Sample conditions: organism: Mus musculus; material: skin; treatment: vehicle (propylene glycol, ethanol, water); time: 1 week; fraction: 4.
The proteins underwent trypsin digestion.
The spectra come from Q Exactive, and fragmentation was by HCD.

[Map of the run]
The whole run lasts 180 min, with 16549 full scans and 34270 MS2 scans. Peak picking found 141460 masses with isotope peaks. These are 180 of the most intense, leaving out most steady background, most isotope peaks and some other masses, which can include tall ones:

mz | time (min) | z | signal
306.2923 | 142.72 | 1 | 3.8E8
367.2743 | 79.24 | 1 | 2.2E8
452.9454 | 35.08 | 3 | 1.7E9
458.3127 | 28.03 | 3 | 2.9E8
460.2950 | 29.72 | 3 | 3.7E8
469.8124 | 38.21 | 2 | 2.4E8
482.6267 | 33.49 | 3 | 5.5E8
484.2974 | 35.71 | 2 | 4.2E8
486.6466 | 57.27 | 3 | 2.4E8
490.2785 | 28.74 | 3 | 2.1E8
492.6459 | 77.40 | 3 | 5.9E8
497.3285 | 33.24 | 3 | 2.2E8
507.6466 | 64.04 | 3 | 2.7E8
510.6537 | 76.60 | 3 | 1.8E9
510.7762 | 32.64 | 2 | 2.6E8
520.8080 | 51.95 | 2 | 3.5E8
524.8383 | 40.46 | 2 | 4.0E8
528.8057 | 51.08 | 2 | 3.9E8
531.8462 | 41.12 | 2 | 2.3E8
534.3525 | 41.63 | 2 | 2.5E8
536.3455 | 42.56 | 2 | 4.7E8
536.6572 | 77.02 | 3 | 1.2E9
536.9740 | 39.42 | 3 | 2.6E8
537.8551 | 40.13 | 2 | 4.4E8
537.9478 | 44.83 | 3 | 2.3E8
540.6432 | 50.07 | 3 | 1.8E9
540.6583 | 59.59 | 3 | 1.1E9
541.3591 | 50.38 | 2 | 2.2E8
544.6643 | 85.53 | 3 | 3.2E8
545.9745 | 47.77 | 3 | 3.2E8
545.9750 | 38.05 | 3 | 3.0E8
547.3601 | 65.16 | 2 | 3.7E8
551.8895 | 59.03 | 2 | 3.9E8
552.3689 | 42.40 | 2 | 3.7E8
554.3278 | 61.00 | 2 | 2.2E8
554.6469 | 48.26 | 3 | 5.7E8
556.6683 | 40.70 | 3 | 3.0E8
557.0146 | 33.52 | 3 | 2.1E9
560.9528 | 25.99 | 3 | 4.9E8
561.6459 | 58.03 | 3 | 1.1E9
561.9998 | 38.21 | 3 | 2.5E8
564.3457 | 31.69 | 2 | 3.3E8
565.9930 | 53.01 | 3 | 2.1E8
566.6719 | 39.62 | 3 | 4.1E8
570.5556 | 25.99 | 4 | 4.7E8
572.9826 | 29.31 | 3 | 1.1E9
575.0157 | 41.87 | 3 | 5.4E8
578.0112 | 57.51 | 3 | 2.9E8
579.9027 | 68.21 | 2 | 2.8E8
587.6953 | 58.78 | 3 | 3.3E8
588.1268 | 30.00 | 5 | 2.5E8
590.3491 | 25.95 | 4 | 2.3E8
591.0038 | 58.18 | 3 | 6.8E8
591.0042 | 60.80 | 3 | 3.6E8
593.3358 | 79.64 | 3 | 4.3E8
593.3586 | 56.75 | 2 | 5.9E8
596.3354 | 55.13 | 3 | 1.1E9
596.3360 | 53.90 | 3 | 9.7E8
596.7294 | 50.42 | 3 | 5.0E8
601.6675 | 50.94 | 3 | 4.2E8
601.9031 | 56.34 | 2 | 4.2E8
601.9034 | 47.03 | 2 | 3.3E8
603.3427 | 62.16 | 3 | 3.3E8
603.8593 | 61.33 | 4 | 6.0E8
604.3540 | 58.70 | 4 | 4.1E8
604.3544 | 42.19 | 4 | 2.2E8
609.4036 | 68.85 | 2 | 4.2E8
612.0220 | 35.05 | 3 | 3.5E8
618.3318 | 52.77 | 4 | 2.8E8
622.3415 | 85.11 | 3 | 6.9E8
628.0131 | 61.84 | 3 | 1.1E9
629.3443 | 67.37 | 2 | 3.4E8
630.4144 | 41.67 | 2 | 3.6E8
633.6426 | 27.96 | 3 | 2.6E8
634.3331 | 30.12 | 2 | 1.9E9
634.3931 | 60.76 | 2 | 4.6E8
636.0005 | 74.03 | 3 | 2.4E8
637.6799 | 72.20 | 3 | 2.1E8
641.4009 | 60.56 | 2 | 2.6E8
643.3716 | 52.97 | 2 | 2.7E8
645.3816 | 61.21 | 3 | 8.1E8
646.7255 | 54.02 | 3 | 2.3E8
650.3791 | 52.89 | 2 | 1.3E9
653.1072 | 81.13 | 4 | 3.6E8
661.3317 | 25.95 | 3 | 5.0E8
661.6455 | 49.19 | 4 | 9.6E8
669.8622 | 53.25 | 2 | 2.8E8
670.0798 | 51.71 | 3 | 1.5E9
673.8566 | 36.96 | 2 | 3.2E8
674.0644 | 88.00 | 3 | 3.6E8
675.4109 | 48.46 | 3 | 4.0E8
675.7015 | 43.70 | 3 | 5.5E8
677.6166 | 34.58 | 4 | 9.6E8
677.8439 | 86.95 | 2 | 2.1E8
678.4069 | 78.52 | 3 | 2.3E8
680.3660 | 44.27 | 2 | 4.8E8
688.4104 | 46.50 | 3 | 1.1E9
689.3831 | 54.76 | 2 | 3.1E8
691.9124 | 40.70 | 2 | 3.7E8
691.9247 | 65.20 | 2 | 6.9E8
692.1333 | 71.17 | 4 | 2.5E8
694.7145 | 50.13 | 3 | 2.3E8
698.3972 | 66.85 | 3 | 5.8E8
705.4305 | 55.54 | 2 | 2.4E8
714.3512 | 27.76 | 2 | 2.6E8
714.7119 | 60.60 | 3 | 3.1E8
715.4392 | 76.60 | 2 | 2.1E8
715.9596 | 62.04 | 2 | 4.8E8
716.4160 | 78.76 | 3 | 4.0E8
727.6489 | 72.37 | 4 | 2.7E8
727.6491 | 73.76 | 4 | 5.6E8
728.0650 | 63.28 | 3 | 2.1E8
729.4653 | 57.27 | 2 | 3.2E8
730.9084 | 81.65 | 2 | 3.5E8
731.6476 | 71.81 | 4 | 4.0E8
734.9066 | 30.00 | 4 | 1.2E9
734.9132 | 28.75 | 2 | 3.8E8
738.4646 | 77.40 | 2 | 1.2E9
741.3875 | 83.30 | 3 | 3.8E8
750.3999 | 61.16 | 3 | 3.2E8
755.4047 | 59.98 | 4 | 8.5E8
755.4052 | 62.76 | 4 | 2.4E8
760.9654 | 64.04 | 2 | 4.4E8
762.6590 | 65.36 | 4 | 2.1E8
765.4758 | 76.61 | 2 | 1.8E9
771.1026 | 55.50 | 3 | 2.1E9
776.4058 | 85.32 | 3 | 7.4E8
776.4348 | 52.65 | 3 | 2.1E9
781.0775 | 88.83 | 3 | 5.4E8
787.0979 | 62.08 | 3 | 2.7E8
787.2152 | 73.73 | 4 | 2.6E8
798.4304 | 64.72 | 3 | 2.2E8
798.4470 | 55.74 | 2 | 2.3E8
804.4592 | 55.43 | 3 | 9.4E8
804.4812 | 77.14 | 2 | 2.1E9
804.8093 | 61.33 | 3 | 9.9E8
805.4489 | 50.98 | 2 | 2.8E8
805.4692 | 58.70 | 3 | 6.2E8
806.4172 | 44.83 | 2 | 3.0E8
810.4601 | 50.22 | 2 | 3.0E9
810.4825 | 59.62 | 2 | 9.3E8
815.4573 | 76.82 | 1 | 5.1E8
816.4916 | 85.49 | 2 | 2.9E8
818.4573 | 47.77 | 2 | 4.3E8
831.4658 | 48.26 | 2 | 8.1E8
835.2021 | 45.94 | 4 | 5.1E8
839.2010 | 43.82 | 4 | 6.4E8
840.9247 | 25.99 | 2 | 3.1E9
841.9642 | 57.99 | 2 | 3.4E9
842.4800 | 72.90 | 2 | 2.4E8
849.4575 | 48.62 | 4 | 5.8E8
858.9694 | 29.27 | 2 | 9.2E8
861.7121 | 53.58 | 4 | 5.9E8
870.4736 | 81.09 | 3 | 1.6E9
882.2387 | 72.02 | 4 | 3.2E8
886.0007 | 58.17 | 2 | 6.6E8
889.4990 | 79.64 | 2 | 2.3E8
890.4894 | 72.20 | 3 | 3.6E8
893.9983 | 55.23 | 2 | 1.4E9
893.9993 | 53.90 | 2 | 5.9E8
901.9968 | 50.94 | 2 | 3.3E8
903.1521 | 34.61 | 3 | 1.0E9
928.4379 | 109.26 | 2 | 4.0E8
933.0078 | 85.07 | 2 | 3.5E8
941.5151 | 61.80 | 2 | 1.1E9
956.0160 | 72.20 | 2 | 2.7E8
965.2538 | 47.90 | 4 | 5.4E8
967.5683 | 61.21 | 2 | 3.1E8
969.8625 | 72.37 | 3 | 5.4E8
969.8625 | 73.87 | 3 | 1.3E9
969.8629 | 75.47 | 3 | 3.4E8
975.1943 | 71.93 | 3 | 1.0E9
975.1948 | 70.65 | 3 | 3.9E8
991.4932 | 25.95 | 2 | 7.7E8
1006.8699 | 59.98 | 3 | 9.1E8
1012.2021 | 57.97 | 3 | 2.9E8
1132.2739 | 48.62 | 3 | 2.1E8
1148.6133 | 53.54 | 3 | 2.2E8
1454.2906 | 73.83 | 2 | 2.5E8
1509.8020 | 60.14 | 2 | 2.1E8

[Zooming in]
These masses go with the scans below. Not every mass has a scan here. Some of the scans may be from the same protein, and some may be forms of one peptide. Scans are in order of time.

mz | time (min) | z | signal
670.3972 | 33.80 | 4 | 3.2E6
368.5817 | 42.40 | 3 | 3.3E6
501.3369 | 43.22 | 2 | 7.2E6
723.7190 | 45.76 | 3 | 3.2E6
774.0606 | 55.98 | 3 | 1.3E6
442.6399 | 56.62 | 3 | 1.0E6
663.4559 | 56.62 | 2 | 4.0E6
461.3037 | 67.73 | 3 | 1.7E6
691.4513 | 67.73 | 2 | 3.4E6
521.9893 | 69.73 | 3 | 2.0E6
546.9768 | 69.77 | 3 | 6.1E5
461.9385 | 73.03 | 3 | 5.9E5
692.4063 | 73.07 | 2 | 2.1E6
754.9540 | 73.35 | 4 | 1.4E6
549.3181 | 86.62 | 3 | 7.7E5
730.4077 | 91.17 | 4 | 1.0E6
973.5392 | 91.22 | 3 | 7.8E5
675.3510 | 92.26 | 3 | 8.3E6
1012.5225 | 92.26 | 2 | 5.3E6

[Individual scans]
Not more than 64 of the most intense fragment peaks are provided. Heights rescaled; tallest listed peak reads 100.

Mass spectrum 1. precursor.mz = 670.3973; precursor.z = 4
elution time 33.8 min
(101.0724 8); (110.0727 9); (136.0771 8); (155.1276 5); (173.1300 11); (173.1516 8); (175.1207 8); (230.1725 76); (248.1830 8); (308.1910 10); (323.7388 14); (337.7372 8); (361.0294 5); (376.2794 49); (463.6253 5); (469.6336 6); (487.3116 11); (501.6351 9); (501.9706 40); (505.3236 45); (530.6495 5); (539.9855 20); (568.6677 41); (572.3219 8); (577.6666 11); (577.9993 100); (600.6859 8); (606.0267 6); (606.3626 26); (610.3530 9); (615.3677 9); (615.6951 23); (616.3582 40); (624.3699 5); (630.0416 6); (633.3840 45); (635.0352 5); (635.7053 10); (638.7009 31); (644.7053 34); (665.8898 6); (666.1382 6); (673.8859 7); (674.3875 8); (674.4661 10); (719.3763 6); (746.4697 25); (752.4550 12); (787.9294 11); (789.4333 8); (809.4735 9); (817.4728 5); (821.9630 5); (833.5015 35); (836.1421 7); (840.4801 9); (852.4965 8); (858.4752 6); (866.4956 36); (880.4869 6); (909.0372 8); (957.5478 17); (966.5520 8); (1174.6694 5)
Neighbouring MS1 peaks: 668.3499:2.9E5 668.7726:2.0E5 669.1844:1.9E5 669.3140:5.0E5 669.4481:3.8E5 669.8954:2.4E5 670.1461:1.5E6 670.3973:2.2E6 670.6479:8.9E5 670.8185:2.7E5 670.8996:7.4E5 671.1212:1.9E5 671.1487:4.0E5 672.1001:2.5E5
Assignments: y1 376.2794, y2 505.3236, y3 633.3840, y4 746.4697, y5 833.5015, y8 1174.6694, b2 674.4661, b2++ 337.7372, b6+++ 463.6253, b7++ 752.4550, b7+++ 501.9706, b8++ 809.4735, b8+++ 539.9855, b9++ 866.4956, b9+++ 577.9993, b10+++ 615.6951, b11++ 966.5520, b11+++ 644.7053, y2-H2O 487.3116, y3-H2O 615.3677, y3-NH3 616.3582, y3-H2O++ 308.1910, b11-H2O++ 957.5478, parent-NH3++++ 665.8898, immonium Q 101.0724, whole tag 230.1725, parent-NH3++++ 13C 666.1382
Possible sequences:
1. (+229.16)-SK(+229.16)PMK(+229.16)EDNNLSLQEK(+229.16) as its M+1 isotope | very high, 99%

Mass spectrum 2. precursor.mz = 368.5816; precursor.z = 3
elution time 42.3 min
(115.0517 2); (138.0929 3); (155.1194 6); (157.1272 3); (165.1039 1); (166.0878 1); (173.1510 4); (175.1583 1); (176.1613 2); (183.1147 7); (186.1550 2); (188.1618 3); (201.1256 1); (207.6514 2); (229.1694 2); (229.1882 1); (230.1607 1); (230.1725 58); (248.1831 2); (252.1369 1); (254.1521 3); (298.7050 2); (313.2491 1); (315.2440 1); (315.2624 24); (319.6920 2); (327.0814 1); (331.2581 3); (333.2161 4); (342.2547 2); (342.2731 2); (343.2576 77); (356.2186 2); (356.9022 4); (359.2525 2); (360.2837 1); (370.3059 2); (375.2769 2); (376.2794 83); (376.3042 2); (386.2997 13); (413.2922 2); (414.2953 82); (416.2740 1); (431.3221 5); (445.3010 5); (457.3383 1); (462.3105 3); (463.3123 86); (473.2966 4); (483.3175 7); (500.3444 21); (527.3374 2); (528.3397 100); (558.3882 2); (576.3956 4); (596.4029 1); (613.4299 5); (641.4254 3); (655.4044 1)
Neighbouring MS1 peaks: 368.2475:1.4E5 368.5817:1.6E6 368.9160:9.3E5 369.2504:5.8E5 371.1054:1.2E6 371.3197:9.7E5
Assignments: y1 376.2794, y2 463.3123, y3 576.3956, b1 343.2576, b4 528.3397, b5 641.4254, y1-NH3 359.2525, y2-H2O 445.3010, y3-H2O 558.3882, a1 315.2624, a4 500.3444, a5 613.4299, internal IS-H2O 183.1147, internal IS 201.1256, whole tag 230.1725
Possible sequences:
1. (+229.16)-LGAGISK(+229.16) | moderate, 80%
2. (+229.16)-LAGGISK(+229.16) | very low, 5%
The order of two neighbouring residues is in doubt.

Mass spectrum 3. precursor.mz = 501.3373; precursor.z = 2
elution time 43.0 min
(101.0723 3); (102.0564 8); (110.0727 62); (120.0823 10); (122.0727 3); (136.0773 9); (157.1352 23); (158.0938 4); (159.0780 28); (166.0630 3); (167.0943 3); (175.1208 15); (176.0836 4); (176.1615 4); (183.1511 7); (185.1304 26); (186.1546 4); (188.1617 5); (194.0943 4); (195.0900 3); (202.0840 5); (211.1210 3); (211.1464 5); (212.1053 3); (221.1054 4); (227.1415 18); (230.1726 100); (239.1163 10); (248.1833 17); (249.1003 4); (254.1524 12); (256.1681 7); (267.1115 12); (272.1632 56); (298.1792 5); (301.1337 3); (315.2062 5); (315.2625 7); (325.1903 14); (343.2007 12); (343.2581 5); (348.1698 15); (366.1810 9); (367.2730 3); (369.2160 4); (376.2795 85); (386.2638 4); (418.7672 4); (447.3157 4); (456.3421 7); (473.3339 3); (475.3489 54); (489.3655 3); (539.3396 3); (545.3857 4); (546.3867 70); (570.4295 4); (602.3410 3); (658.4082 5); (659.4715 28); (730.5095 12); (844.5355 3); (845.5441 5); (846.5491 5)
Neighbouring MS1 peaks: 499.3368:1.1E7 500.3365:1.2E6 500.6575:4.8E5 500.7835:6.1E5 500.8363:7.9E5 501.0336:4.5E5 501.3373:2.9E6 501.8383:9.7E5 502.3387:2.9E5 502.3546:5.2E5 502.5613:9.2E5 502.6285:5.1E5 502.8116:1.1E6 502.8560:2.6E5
Assignments: y1 376.2795, y2 475.3489, y3 546.3867, y4 659.4715, y5 730.5095, b2 159.0780, b3 272.1632, b4 343.2007, b3-H2O 254.1524, b4-H2O 325.1903, a4 315.2062, internal AL-CO 157.1352, internal AL 185.1304, internal ALA 256.1681, whole tag 230.1726
Possible sequences:
1. SALALAVK(+229.16) | very high, 99%

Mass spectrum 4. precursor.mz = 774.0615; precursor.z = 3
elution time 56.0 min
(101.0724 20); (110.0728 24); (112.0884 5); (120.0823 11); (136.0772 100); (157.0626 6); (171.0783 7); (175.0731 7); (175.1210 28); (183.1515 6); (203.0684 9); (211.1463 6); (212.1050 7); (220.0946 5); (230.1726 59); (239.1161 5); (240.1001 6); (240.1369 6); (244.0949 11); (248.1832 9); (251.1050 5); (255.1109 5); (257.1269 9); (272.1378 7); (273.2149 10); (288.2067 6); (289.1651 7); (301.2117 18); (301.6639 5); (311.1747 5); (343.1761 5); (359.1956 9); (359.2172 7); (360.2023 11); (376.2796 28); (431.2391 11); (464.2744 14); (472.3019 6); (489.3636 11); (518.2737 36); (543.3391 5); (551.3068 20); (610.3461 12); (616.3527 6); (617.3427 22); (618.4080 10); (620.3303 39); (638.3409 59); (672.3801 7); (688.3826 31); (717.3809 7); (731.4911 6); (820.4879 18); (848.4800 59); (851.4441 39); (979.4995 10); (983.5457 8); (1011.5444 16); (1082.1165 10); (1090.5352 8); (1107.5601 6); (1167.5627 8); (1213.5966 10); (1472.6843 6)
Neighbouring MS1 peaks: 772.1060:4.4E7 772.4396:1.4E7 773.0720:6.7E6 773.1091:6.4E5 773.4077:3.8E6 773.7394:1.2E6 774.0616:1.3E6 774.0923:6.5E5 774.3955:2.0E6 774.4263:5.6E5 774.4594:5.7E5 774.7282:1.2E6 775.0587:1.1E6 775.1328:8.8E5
Assignments: y1 175.1210, y2 289.1651, y3 360.2023, y4 431.2391, y5 518.2737, y6 617.3427, y7 688.3826, y8 851.4441, y9 979.4995, y10 1107.5601, y13 1472.6843, b1 301.2117, b2 464.2744, b3 551.3068, b4 638.3409, b6 848.4800, b7 1011.5444, b9 1213.5966, y2-NH3 272.1378, y3-NH3 343.1761, y10-NH3 1090.5352, b4-H2O 620.3303, b5-H2O 717.3809, a1 273.2149, a4 610.3461, a6 820.4879, a7 983.5457, internal SS-H2O 157.0626, internal SS 175.0731, internal PL-CO 183.1515, internal SD 203.0684, internal PL 211.1463, internal DQ 244.0949, internal YS 251.1050, internal QQ 257.1269, immonium Q 101.0724, immonium R-NH3 112.0884, immonium Y 136.0772, whole tag 230.1726
Possible sequences:
1. (+229.16)-AYSSPLYSDQQYAVSAANR | very high, 99%

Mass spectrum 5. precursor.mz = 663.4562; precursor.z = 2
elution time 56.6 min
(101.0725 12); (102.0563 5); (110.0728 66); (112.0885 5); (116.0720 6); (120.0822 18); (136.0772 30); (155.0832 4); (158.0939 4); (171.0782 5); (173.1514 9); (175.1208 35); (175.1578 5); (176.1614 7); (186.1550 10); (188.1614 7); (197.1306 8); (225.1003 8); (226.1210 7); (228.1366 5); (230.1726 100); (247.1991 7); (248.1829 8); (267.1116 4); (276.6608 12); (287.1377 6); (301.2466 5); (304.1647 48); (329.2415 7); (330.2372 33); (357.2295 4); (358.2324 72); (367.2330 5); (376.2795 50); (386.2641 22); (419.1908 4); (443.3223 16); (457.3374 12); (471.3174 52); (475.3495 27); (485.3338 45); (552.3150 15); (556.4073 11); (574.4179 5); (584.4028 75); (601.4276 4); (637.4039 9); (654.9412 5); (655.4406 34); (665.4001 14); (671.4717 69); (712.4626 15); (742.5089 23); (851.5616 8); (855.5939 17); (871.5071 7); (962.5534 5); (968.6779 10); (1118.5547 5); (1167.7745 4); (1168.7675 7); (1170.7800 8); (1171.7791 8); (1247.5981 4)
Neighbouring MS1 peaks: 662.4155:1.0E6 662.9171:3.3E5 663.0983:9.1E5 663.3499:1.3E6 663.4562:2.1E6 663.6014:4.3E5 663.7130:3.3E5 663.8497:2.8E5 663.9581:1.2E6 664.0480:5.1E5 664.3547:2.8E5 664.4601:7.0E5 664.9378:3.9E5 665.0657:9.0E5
Assignments: y1 376.2795, y2 475.3495, y3 574.4179, y4 671.4717, y5 742.5089, y6 855.5939, y7 968.6779, b1 358.2324, b2 471.3174, b3 584.4028, b4 655.4406, b6 851.5616, y2-H2O 457.3374, a1 330.2372, a2 443.3223, a3 556.4073, parent-NH3++ 654.9412, internal PV 197.1306, immonium Q 101.0725, whole tag 230.1726
Possible sequences:
1. (+229.16)-QILAPVVK(+229.16) | moderate, 75%
2. (+229.16)-QLLAPVVK(+229.16) | very low, 25%
The I/L forms fit the peaks equally well.

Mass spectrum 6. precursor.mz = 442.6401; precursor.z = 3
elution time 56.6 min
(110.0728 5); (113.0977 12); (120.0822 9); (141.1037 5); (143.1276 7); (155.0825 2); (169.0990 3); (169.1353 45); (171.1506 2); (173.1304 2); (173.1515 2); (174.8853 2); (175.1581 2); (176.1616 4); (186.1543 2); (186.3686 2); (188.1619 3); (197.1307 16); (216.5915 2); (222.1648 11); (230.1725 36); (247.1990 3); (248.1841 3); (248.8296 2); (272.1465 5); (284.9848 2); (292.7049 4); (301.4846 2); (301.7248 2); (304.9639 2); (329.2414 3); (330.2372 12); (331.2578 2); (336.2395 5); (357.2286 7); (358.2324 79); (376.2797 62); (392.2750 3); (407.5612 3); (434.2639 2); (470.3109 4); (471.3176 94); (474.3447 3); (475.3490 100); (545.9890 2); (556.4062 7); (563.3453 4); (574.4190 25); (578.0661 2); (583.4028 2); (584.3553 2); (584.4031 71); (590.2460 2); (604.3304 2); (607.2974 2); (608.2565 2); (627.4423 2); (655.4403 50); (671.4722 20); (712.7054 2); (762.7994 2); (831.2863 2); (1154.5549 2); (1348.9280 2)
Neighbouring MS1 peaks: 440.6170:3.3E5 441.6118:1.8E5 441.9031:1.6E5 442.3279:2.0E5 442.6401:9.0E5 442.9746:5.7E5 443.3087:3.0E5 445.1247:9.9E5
Assignments: y1 376.2797, y2 475.3490, y3 574.4190, y4 671.4722, y4++ 336.2395, b1 358.2324, b2 471.3176, b3 584.4031, b4 655.4403, a1 330.2372, a3 556.4062, a4 627.4423, internal AP-CO 141.1037, internal AP 169.0990, internal PV-CO 169.1353, internal PV 197.1307, whole tag 230.1725
Possible sequences:
1. (+229.16)-QILAPVVK(+229.16) | moderate, 75%
2. (+229.16)-QLLAPVVK(+229.16) | very low, 25%
The I/L forms fit the peaks equally well.

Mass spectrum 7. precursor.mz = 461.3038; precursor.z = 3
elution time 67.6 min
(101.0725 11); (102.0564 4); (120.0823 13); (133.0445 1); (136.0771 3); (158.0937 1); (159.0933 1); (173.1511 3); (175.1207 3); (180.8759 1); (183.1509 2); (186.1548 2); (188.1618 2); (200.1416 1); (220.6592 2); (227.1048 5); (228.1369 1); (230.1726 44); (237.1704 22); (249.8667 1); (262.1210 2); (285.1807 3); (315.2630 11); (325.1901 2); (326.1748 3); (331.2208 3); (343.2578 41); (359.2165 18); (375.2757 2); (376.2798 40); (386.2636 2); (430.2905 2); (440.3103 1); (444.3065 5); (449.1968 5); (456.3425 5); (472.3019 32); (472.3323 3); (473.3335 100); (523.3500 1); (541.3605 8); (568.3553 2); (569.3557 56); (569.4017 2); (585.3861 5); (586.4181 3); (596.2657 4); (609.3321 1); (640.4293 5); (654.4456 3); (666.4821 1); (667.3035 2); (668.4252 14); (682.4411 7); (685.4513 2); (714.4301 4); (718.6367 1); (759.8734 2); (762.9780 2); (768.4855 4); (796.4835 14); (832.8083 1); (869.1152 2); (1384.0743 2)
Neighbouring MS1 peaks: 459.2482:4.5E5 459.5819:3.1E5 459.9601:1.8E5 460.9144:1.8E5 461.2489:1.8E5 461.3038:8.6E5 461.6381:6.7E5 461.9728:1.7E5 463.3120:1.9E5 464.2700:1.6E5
Assignments: y1 376.2798, y2 473.3335, y2++ 237.1704, y3 586.4181, b1 343.2578, b2 440.3103, b3 569.3557, b4 668.4252, b5 796.4835, a1 315.2630, a3 541.3605, a4 640.4293, a5 768.4855, internal VQ-CO 200.1416, internal PE 227.1048, internal VQ 228.1369, internal PEV 326.1748, immonium Q 101.0725, immonium E 102.0564, whole tag 230.1726
Possible sequences:
1. (+229.16)-LPEVQLPK(+229.16) | very high, 99%

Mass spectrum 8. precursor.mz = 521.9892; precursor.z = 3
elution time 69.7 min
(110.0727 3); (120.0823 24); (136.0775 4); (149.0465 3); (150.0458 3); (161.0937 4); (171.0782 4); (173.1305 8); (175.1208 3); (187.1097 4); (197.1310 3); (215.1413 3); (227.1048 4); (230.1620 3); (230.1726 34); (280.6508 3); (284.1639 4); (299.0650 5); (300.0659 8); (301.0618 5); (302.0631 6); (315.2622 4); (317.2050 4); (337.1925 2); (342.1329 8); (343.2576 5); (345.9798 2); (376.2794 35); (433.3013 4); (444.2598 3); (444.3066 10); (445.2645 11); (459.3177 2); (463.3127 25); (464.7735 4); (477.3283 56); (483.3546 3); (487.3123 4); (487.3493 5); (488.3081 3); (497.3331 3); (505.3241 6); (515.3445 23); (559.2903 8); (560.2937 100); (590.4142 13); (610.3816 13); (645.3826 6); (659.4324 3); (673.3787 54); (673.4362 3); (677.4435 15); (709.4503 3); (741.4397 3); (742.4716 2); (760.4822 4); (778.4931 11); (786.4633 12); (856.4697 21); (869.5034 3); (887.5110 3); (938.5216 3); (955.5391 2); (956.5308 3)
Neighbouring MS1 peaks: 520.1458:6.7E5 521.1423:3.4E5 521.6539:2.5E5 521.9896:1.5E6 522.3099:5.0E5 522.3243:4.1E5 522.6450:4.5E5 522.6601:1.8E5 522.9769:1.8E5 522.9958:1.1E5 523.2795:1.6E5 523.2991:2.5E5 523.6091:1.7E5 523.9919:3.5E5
Assignments: y1 376.2794, y2 477.3283, y3 590.4142, y4 677.4435, y5 778.4931, b1 317.2050, b2 445.2645, b3 560.2937, b4 673.3787, b5 786.4633, b6 887.5110, y2-H2O 459.3177, y2-H2O++ 230.1620, y4-H2O 659.4324, y5-H2O 760.4822, b6-H2O 869.5034, b7-H2O 956.5308, a4 645.3826, internal LT-H2O 197.1310, internal LT 215.1413, whole tag 230.1726
Possible sequences:
1. (+229.16)-SQDLLTSLTK(+229.16) | very high, 99%

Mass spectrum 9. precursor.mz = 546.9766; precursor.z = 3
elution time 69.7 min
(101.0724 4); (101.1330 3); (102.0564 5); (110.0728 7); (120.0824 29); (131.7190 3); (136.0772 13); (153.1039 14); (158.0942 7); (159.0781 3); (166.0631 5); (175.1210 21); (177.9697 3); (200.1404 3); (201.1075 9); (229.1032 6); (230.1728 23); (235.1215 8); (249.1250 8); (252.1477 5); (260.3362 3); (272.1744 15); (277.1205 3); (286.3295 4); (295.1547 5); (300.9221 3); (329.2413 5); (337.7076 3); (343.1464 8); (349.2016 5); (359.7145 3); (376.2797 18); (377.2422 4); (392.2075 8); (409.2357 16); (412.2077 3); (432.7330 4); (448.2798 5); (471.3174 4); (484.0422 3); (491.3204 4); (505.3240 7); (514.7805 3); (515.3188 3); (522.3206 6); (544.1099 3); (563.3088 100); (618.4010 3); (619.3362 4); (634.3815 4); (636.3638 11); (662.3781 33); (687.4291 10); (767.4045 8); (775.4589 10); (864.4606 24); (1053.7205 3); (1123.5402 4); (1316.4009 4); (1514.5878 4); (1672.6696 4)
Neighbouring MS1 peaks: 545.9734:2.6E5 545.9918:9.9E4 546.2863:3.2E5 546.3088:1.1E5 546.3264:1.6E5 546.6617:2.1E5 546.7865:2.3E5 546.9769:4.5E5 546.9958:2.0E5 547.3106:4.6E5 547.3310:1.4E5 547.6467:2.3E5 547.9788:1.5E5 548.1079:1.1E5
Assignments: y1 175.1210, y3 409.2357, y4 522.3206, y5 636.3638, y6 767.4045, y7 864.4606, y7++ 432.7330, b1 377.2422, b2 448.2798, b3 563.3088, b4 662.3781, b5 775.4589, y1-NH3 158.0942, y2-NH3 295.1547, y3-NH3 392.2075, y5-NH3 619.3362, a4 634.3815, internal PM-CO 201.1075, internal PM 229.1032, internal PH 235.1215, internal PMN 343.1464, immonium H 110.0728, immonium F 120.0824, whole tag 230.1728
Possible sequences:
1. (+229.16)-FADVIPMNLPHR | very high, 99%

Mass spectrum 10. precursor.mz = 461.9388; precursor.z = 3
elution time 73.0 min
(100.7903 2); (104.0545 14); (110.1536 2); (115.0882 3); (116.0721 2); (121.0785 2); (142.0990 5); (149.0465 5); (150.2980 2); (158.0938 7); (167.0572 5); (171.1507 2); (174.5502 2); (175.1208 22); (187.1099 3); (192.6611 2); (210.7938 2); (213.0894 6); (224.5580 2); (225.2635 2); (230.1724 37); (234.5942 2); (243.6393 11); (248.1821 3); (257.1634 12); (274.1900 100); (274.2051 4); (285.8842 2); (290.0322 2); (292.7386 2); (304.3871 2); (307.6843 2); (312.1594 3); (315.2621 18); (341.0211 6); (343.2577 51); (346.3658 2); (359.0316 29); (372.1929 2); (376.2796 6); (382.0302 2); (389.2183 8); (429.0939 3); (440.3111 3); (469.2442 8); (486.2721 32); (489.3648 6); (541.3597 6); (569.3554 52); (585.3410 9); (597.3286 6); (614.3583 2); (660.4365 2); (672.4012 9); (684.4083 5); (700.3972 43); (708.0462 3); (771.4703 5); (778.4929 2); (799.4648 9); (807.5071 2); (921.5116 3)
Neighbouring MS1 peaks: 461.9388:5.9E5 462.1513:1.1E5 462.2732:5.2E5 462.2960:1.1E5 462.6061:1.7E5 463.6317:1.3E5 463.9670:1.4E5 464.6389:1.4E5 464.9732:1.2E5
Assignments: y1 175.1208, y2 274.1900, y3 389.2183, y4 486.2721, y4++ 243.6393, y5 585.3410, y6 684.4083, b1 343.2577, b2 440.3111, b3 569.3554, b4 700.3972, b5 799.4648, y1-NH3 158.0938, y2-NH3 257.1634, y3-NH3 372.1929, y4-NH3 469.2442, a1 315.2621, a3 541.3597, a4 672.4012, a5 771.4703, internal PD 213.0894, internal VPD 312.1594, immonium M 104.0545, whole tag 230.1724
Possible sequences:
1. (+229.16)-IPEMVVPDVR | very high, 99%

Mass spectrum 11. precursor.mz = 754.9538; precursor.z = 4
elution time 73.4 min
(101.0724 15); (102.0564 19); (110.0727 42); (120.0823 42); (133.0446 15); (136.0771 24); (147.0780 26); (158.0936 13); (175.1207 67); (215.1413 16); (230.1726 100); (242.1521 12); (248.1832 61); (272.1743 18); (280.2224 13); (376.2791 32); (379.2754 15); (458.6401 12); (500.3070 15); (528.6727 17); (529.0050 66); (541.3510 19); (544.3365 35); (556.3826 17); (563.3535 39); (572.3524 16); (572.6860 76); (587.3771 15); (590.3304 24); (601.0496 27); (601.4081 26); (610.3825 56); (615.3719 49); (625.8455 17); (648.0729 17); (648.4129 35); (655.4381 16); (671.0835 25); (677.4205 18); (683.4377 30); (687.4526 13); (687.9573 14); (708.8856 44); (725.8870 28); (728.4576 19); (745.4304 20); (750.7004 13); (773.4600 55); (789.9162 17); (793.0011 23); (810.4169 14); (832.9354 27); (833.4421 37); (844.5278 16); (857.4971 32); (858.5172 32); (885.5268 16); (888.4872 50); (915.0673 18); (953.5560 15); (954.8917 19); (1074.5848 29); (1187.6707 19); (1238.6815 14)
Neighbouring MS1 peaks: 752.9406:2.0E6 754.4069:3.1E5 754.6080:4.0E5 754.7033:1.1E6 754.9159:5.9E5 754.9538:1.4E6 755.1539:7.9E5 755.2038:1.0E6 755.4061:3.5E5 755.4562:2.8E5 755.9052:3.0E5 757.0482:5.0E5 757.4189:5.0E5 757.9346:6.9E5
Assignments: y1 175.1207, y5 601.4081, y7 773.4600, y8 888.4872, y10 1074.5848, y11 1187.6707, b3++ 379.2754, b7++ 687.4526, b7+++ 458.6401, b9++ 793.0011, b9+++ 529.0050, b10++ 858.5172, b10+++ 572.6860, b11++ 915.0673, b11+++ 610.3825, b12+++ 648.0729, y1-NH3 158.0936, b6-NH3++ 500.3070, whole tag 230.1726, b12+++ 13C 648.4129, b7++ 13C 687.9573
Possible sequences:
1. (+229.16)-K(+229.16)VAGMAK(+229.16)PNMIISVN(+0.98)GDLVTIR as its M+1 isotope | low, 40%

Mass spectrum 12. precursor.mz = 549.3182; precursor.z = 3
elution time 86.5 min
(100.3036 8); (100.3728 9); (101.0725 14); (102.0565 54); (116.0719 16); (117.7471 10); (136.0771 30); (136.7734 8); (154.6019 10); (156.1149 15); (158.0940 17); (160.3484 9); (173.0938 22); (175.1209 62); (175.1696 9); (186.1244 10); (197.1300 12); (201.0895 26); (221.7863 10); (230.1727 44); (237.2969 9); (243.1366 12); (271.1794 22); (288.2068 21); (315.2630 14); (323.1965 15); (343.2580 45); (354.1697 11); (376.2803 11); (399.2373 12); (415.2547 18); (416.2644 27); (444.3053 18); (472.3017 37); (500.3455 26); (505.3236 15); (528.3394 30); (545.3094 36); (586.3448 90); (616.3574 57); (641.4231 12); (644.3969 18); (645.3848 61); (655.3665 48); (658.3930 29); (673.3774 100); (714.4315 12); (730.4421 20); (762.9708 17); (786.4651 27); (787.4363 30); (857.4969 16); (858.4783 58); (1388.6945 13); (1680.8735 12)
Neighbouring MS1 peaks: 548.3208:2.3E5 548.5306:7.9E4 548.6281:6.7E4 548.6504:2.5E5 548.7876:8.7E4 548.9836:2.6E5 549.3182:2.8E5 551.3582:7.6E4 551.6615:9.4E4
Assignments: no ion series assigned
Possible sequences: none found

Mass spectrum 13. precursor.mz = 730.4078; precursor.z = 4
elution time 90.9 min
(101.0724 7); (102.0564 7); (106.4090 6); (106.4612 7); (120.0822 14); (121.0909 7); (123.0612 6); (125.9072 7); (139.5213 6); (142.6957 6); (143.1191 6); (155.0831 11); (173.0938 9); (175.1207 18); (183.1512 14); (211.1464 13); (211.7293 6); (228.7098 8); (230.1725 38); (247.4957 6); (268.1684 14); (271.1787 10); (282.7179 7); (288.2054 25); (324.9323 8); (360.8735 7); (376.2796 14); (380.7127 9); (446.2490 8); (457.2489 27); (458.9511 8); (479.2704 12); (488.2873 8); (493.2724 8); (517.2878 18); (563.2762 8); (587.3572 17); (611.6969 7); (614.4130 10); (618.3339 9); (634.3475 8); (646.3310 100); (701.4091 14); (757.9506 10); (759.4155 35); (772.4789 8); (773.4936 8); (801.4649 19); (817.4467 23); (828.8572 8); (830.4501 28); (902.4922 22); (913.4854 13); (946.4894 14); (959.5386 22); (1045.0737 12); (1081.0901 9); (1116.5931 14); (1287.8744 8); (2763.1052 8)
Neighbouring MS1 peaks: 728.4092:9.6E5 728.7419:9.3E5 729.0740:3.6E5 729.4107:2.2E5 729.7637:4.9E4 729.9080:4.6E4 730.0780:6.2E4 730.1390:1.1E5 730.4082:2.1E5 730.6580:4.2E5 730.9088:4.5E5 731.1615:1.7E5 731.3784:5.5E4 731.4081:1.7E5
Assignments: y1 175.1207, y2 288.2054, y4 488.2873, y5 587.3572, y7 817.4467, y8 946.4894, y10 1116.5931, y12++ 801.4649, y14++ 902.4922, y17++ 1045.0737, b2 446.2490, b3 517.2878, b4 646.3310, b5 759.4155, b6 830.4501, y2-NH3 271.1787, b7-H2O 913.4854, a4 618.3339, internal AT-H2O 155.0831, internal AT 173.0938, immonium Q 101.0724, immonium E 102.0564, whole tag 230.1725
Possible sequences:
1. (+229.16)-SEAELATALSDK(+229.16)QGLETEVAELR | very high, 99%

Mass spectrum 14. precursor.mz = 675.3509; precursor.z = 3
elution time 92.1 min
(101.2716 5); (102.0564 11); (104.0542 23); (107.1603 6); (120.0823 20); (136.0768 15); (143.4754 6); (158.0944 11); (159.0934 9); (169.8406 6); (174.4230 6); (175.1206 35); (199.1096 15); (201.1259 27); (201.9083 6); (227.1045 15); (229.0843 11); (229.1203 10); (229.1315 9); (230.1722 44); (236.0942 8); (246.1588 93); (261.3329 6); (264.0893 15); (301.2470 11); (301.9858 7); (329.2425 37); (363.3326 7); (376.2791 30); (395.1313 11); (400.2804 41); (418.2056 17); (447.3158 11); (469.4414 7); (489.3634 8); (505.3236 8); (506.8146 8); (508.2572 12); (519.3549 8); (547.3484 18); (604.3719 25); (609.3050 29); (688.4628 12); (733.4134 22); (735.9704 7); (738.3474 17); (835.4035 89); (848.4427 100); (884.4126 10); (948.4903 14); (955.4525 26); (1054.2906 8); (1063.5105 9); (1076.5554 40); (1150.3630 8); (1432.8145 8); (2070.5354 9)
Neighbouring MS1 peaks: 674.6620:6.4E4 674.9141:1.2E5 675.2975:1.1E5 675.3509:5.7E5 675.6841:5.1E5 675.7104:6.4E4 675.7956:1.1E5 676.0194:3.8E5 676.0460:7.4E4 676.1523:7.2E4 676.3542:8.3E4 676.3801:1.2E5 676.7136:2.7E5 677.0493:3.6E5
Assignments: y1 175.1206, y2 246.1588, y4 508.2572, y5 609.3050, y6 738.3474, y7 835.4035, y7++ 418.2056, y8 948.4903, y9 1063.5105, b1 329.2425, b2 400.2804, b3 547.3484, b4 604.3719, b5 733.4134, b6 848.4427, b8 1076.5554, y1-NH3 158.0944, y2-NH3 229.1315, a1 301.2470, a3 519.3549, internal PE-CO 199.1096, internal DI-CO 201.1259, internal PE 227.1045, internal DI 229.1203, immonium E 102.0564, immonium F 120.0823, whole tag 230.1722
Possible sequences:
1. (+229.16)-VAFGEDIDLPETFDAR | very high, 99%

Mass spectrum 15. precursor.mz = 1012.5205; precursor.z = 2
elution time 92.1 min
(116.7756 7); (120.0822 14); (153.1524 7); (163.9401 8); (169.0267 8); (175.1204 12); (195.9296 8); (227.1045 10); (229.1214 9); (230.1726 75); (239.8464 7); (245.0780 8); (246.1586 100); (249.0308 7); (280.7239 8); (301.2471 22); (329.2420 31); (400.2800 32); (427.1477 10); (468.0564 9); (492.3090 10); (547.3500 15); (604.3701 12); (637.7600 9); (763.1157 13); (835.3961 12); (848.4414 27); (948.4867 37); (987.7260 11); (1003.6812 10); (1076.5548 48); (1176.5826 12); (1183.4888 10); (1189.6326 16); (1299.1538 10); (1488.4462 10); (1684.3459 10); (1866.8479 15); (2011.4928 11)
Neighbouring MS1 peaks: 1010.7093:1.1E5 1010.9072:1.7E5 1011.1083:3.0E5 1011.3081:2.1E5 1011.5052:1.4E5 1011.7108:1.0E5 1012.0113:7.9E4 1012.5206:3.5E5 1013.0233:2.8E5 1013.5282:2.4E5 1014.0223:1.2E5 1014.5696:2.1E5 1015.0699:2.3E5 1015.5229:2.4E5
Same neutral mass as scan 14, in a different charge state and at about the same time. Recurring here: that scan's b3, b4, b6, b8, y1, y2, y7 and y8.
Assignments: y1 175.1204, y2 246.1586, y7 835.3961, y8 948.4867, y10 1176.5826, b1 329.2420, b2 400.2800, b3 547.3500, b4 604.3701, b6 848.4414, b8 1076.5548, b9 1189.6326, a1 301.2471, internal PE 227.1045, internal DI 229.1214, internal ED 245.0780, immonium F 120.0822, whole tag 230.1726
Possible sequences:
1. (+229.16)-VAFGEDIDLPETFDAR | very high, 99%

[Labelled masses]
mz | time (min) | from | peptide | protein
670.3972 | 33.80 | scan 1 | (+229.16)-SK(+229.16)PMK(+229.16)EDNNLSLQEK(+229.16) as its M+1 isotope | Iqgap1
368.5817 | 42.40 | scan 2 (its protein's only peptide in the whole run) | (+229.16)-LGAGISK(+229.16) (uncertain) | Rasal3, if the peptide is right (rests on one peptide)
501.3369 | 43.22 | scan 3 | SALALAVK(+229.16) | Psma4
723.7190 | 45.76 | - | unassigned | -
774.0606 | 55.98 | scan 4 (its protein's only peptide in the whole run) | (+229.16)-AYSSPLYSDQQYAVSAANR | Stac3 (rests on one peptide)
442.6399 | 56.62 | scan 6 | (+229.16)-QILAPVVK(+229.16) (I or L uncertain) | Iqgap1 (or a close relative)
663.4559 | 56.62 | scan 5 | (+229.16)-QILAPVVK(+229.16) (I or L uncertain) | Iqgap1 (or a close relative)
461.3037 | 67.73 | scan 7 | (+229.16)-LPEVQLPK(+229.16) | Prx
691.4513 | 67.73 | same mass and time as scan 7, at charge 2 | (+229.16)-LPEVQLPK(+229.16) | Prx
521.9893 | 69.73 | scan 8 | (+229.16)-SQDLLTSLTK(+229.16) | Cyp2f2
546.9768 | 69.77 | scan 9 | (+229.16)-FADVIPMNLPHR | Cyp2f2
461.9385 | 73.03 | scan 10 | (+229.16)-IPEMVVPDVR | Prx
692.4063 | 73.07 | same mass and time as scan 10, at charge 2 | (+229.16)-IPEMVVPDVR | Prx
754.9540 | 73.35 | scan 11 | (+229.16)-K(+229.16)VAGMAK(+229.16)PNMIISVN(+0.98)GDLVTIR as its M+1 isotope (only a guess) | Fabp4, if the peptide is right
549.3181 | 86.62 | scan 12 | unassigned | -
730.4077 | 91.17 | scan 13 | (+229.16)-SEAELATALSDK(+229.16)QGLETEVAELR | Lmnb2
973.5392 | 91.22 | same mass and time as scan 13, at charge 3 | (+229.16)-SEAELATALSDK(+229.16)QGLETEVAELR | Lmnb2
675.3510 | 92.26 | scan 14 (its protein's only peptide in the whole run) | (+229.16)-VAFGEDIDLPETFDAR | Ctsb (rests on one peptide)
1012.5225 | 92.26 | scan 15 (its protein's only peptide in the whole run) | (+229.16)-VAFGEDIDLPETFDAR | Ctsb (rests on one peptide)

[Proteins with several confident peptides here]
- Scans 1, 5 and 6: 2 peptides of Ras GTPase-activating-like protein IQGAP1 (Iqgap1, Q9JKF1, Mus musculus). These scans cover residues 1070-1077 and 1441-1455 of its 1657 residues. 1 of the peptides could also come from a close relative.
- Scans 7 and 10: 2 peptides of Periaxin (Prx, O55103, Mus musculus). These scans cover residues 466-473 and 482-491 of its 1391 residues.
- Scans 8 and 9: 2 peptides of Cytochrome P450 2F2 (Cyp2f2, P33267, Mus musculus). These scans cover residues 48-57 and 359-370 of its 491 residues.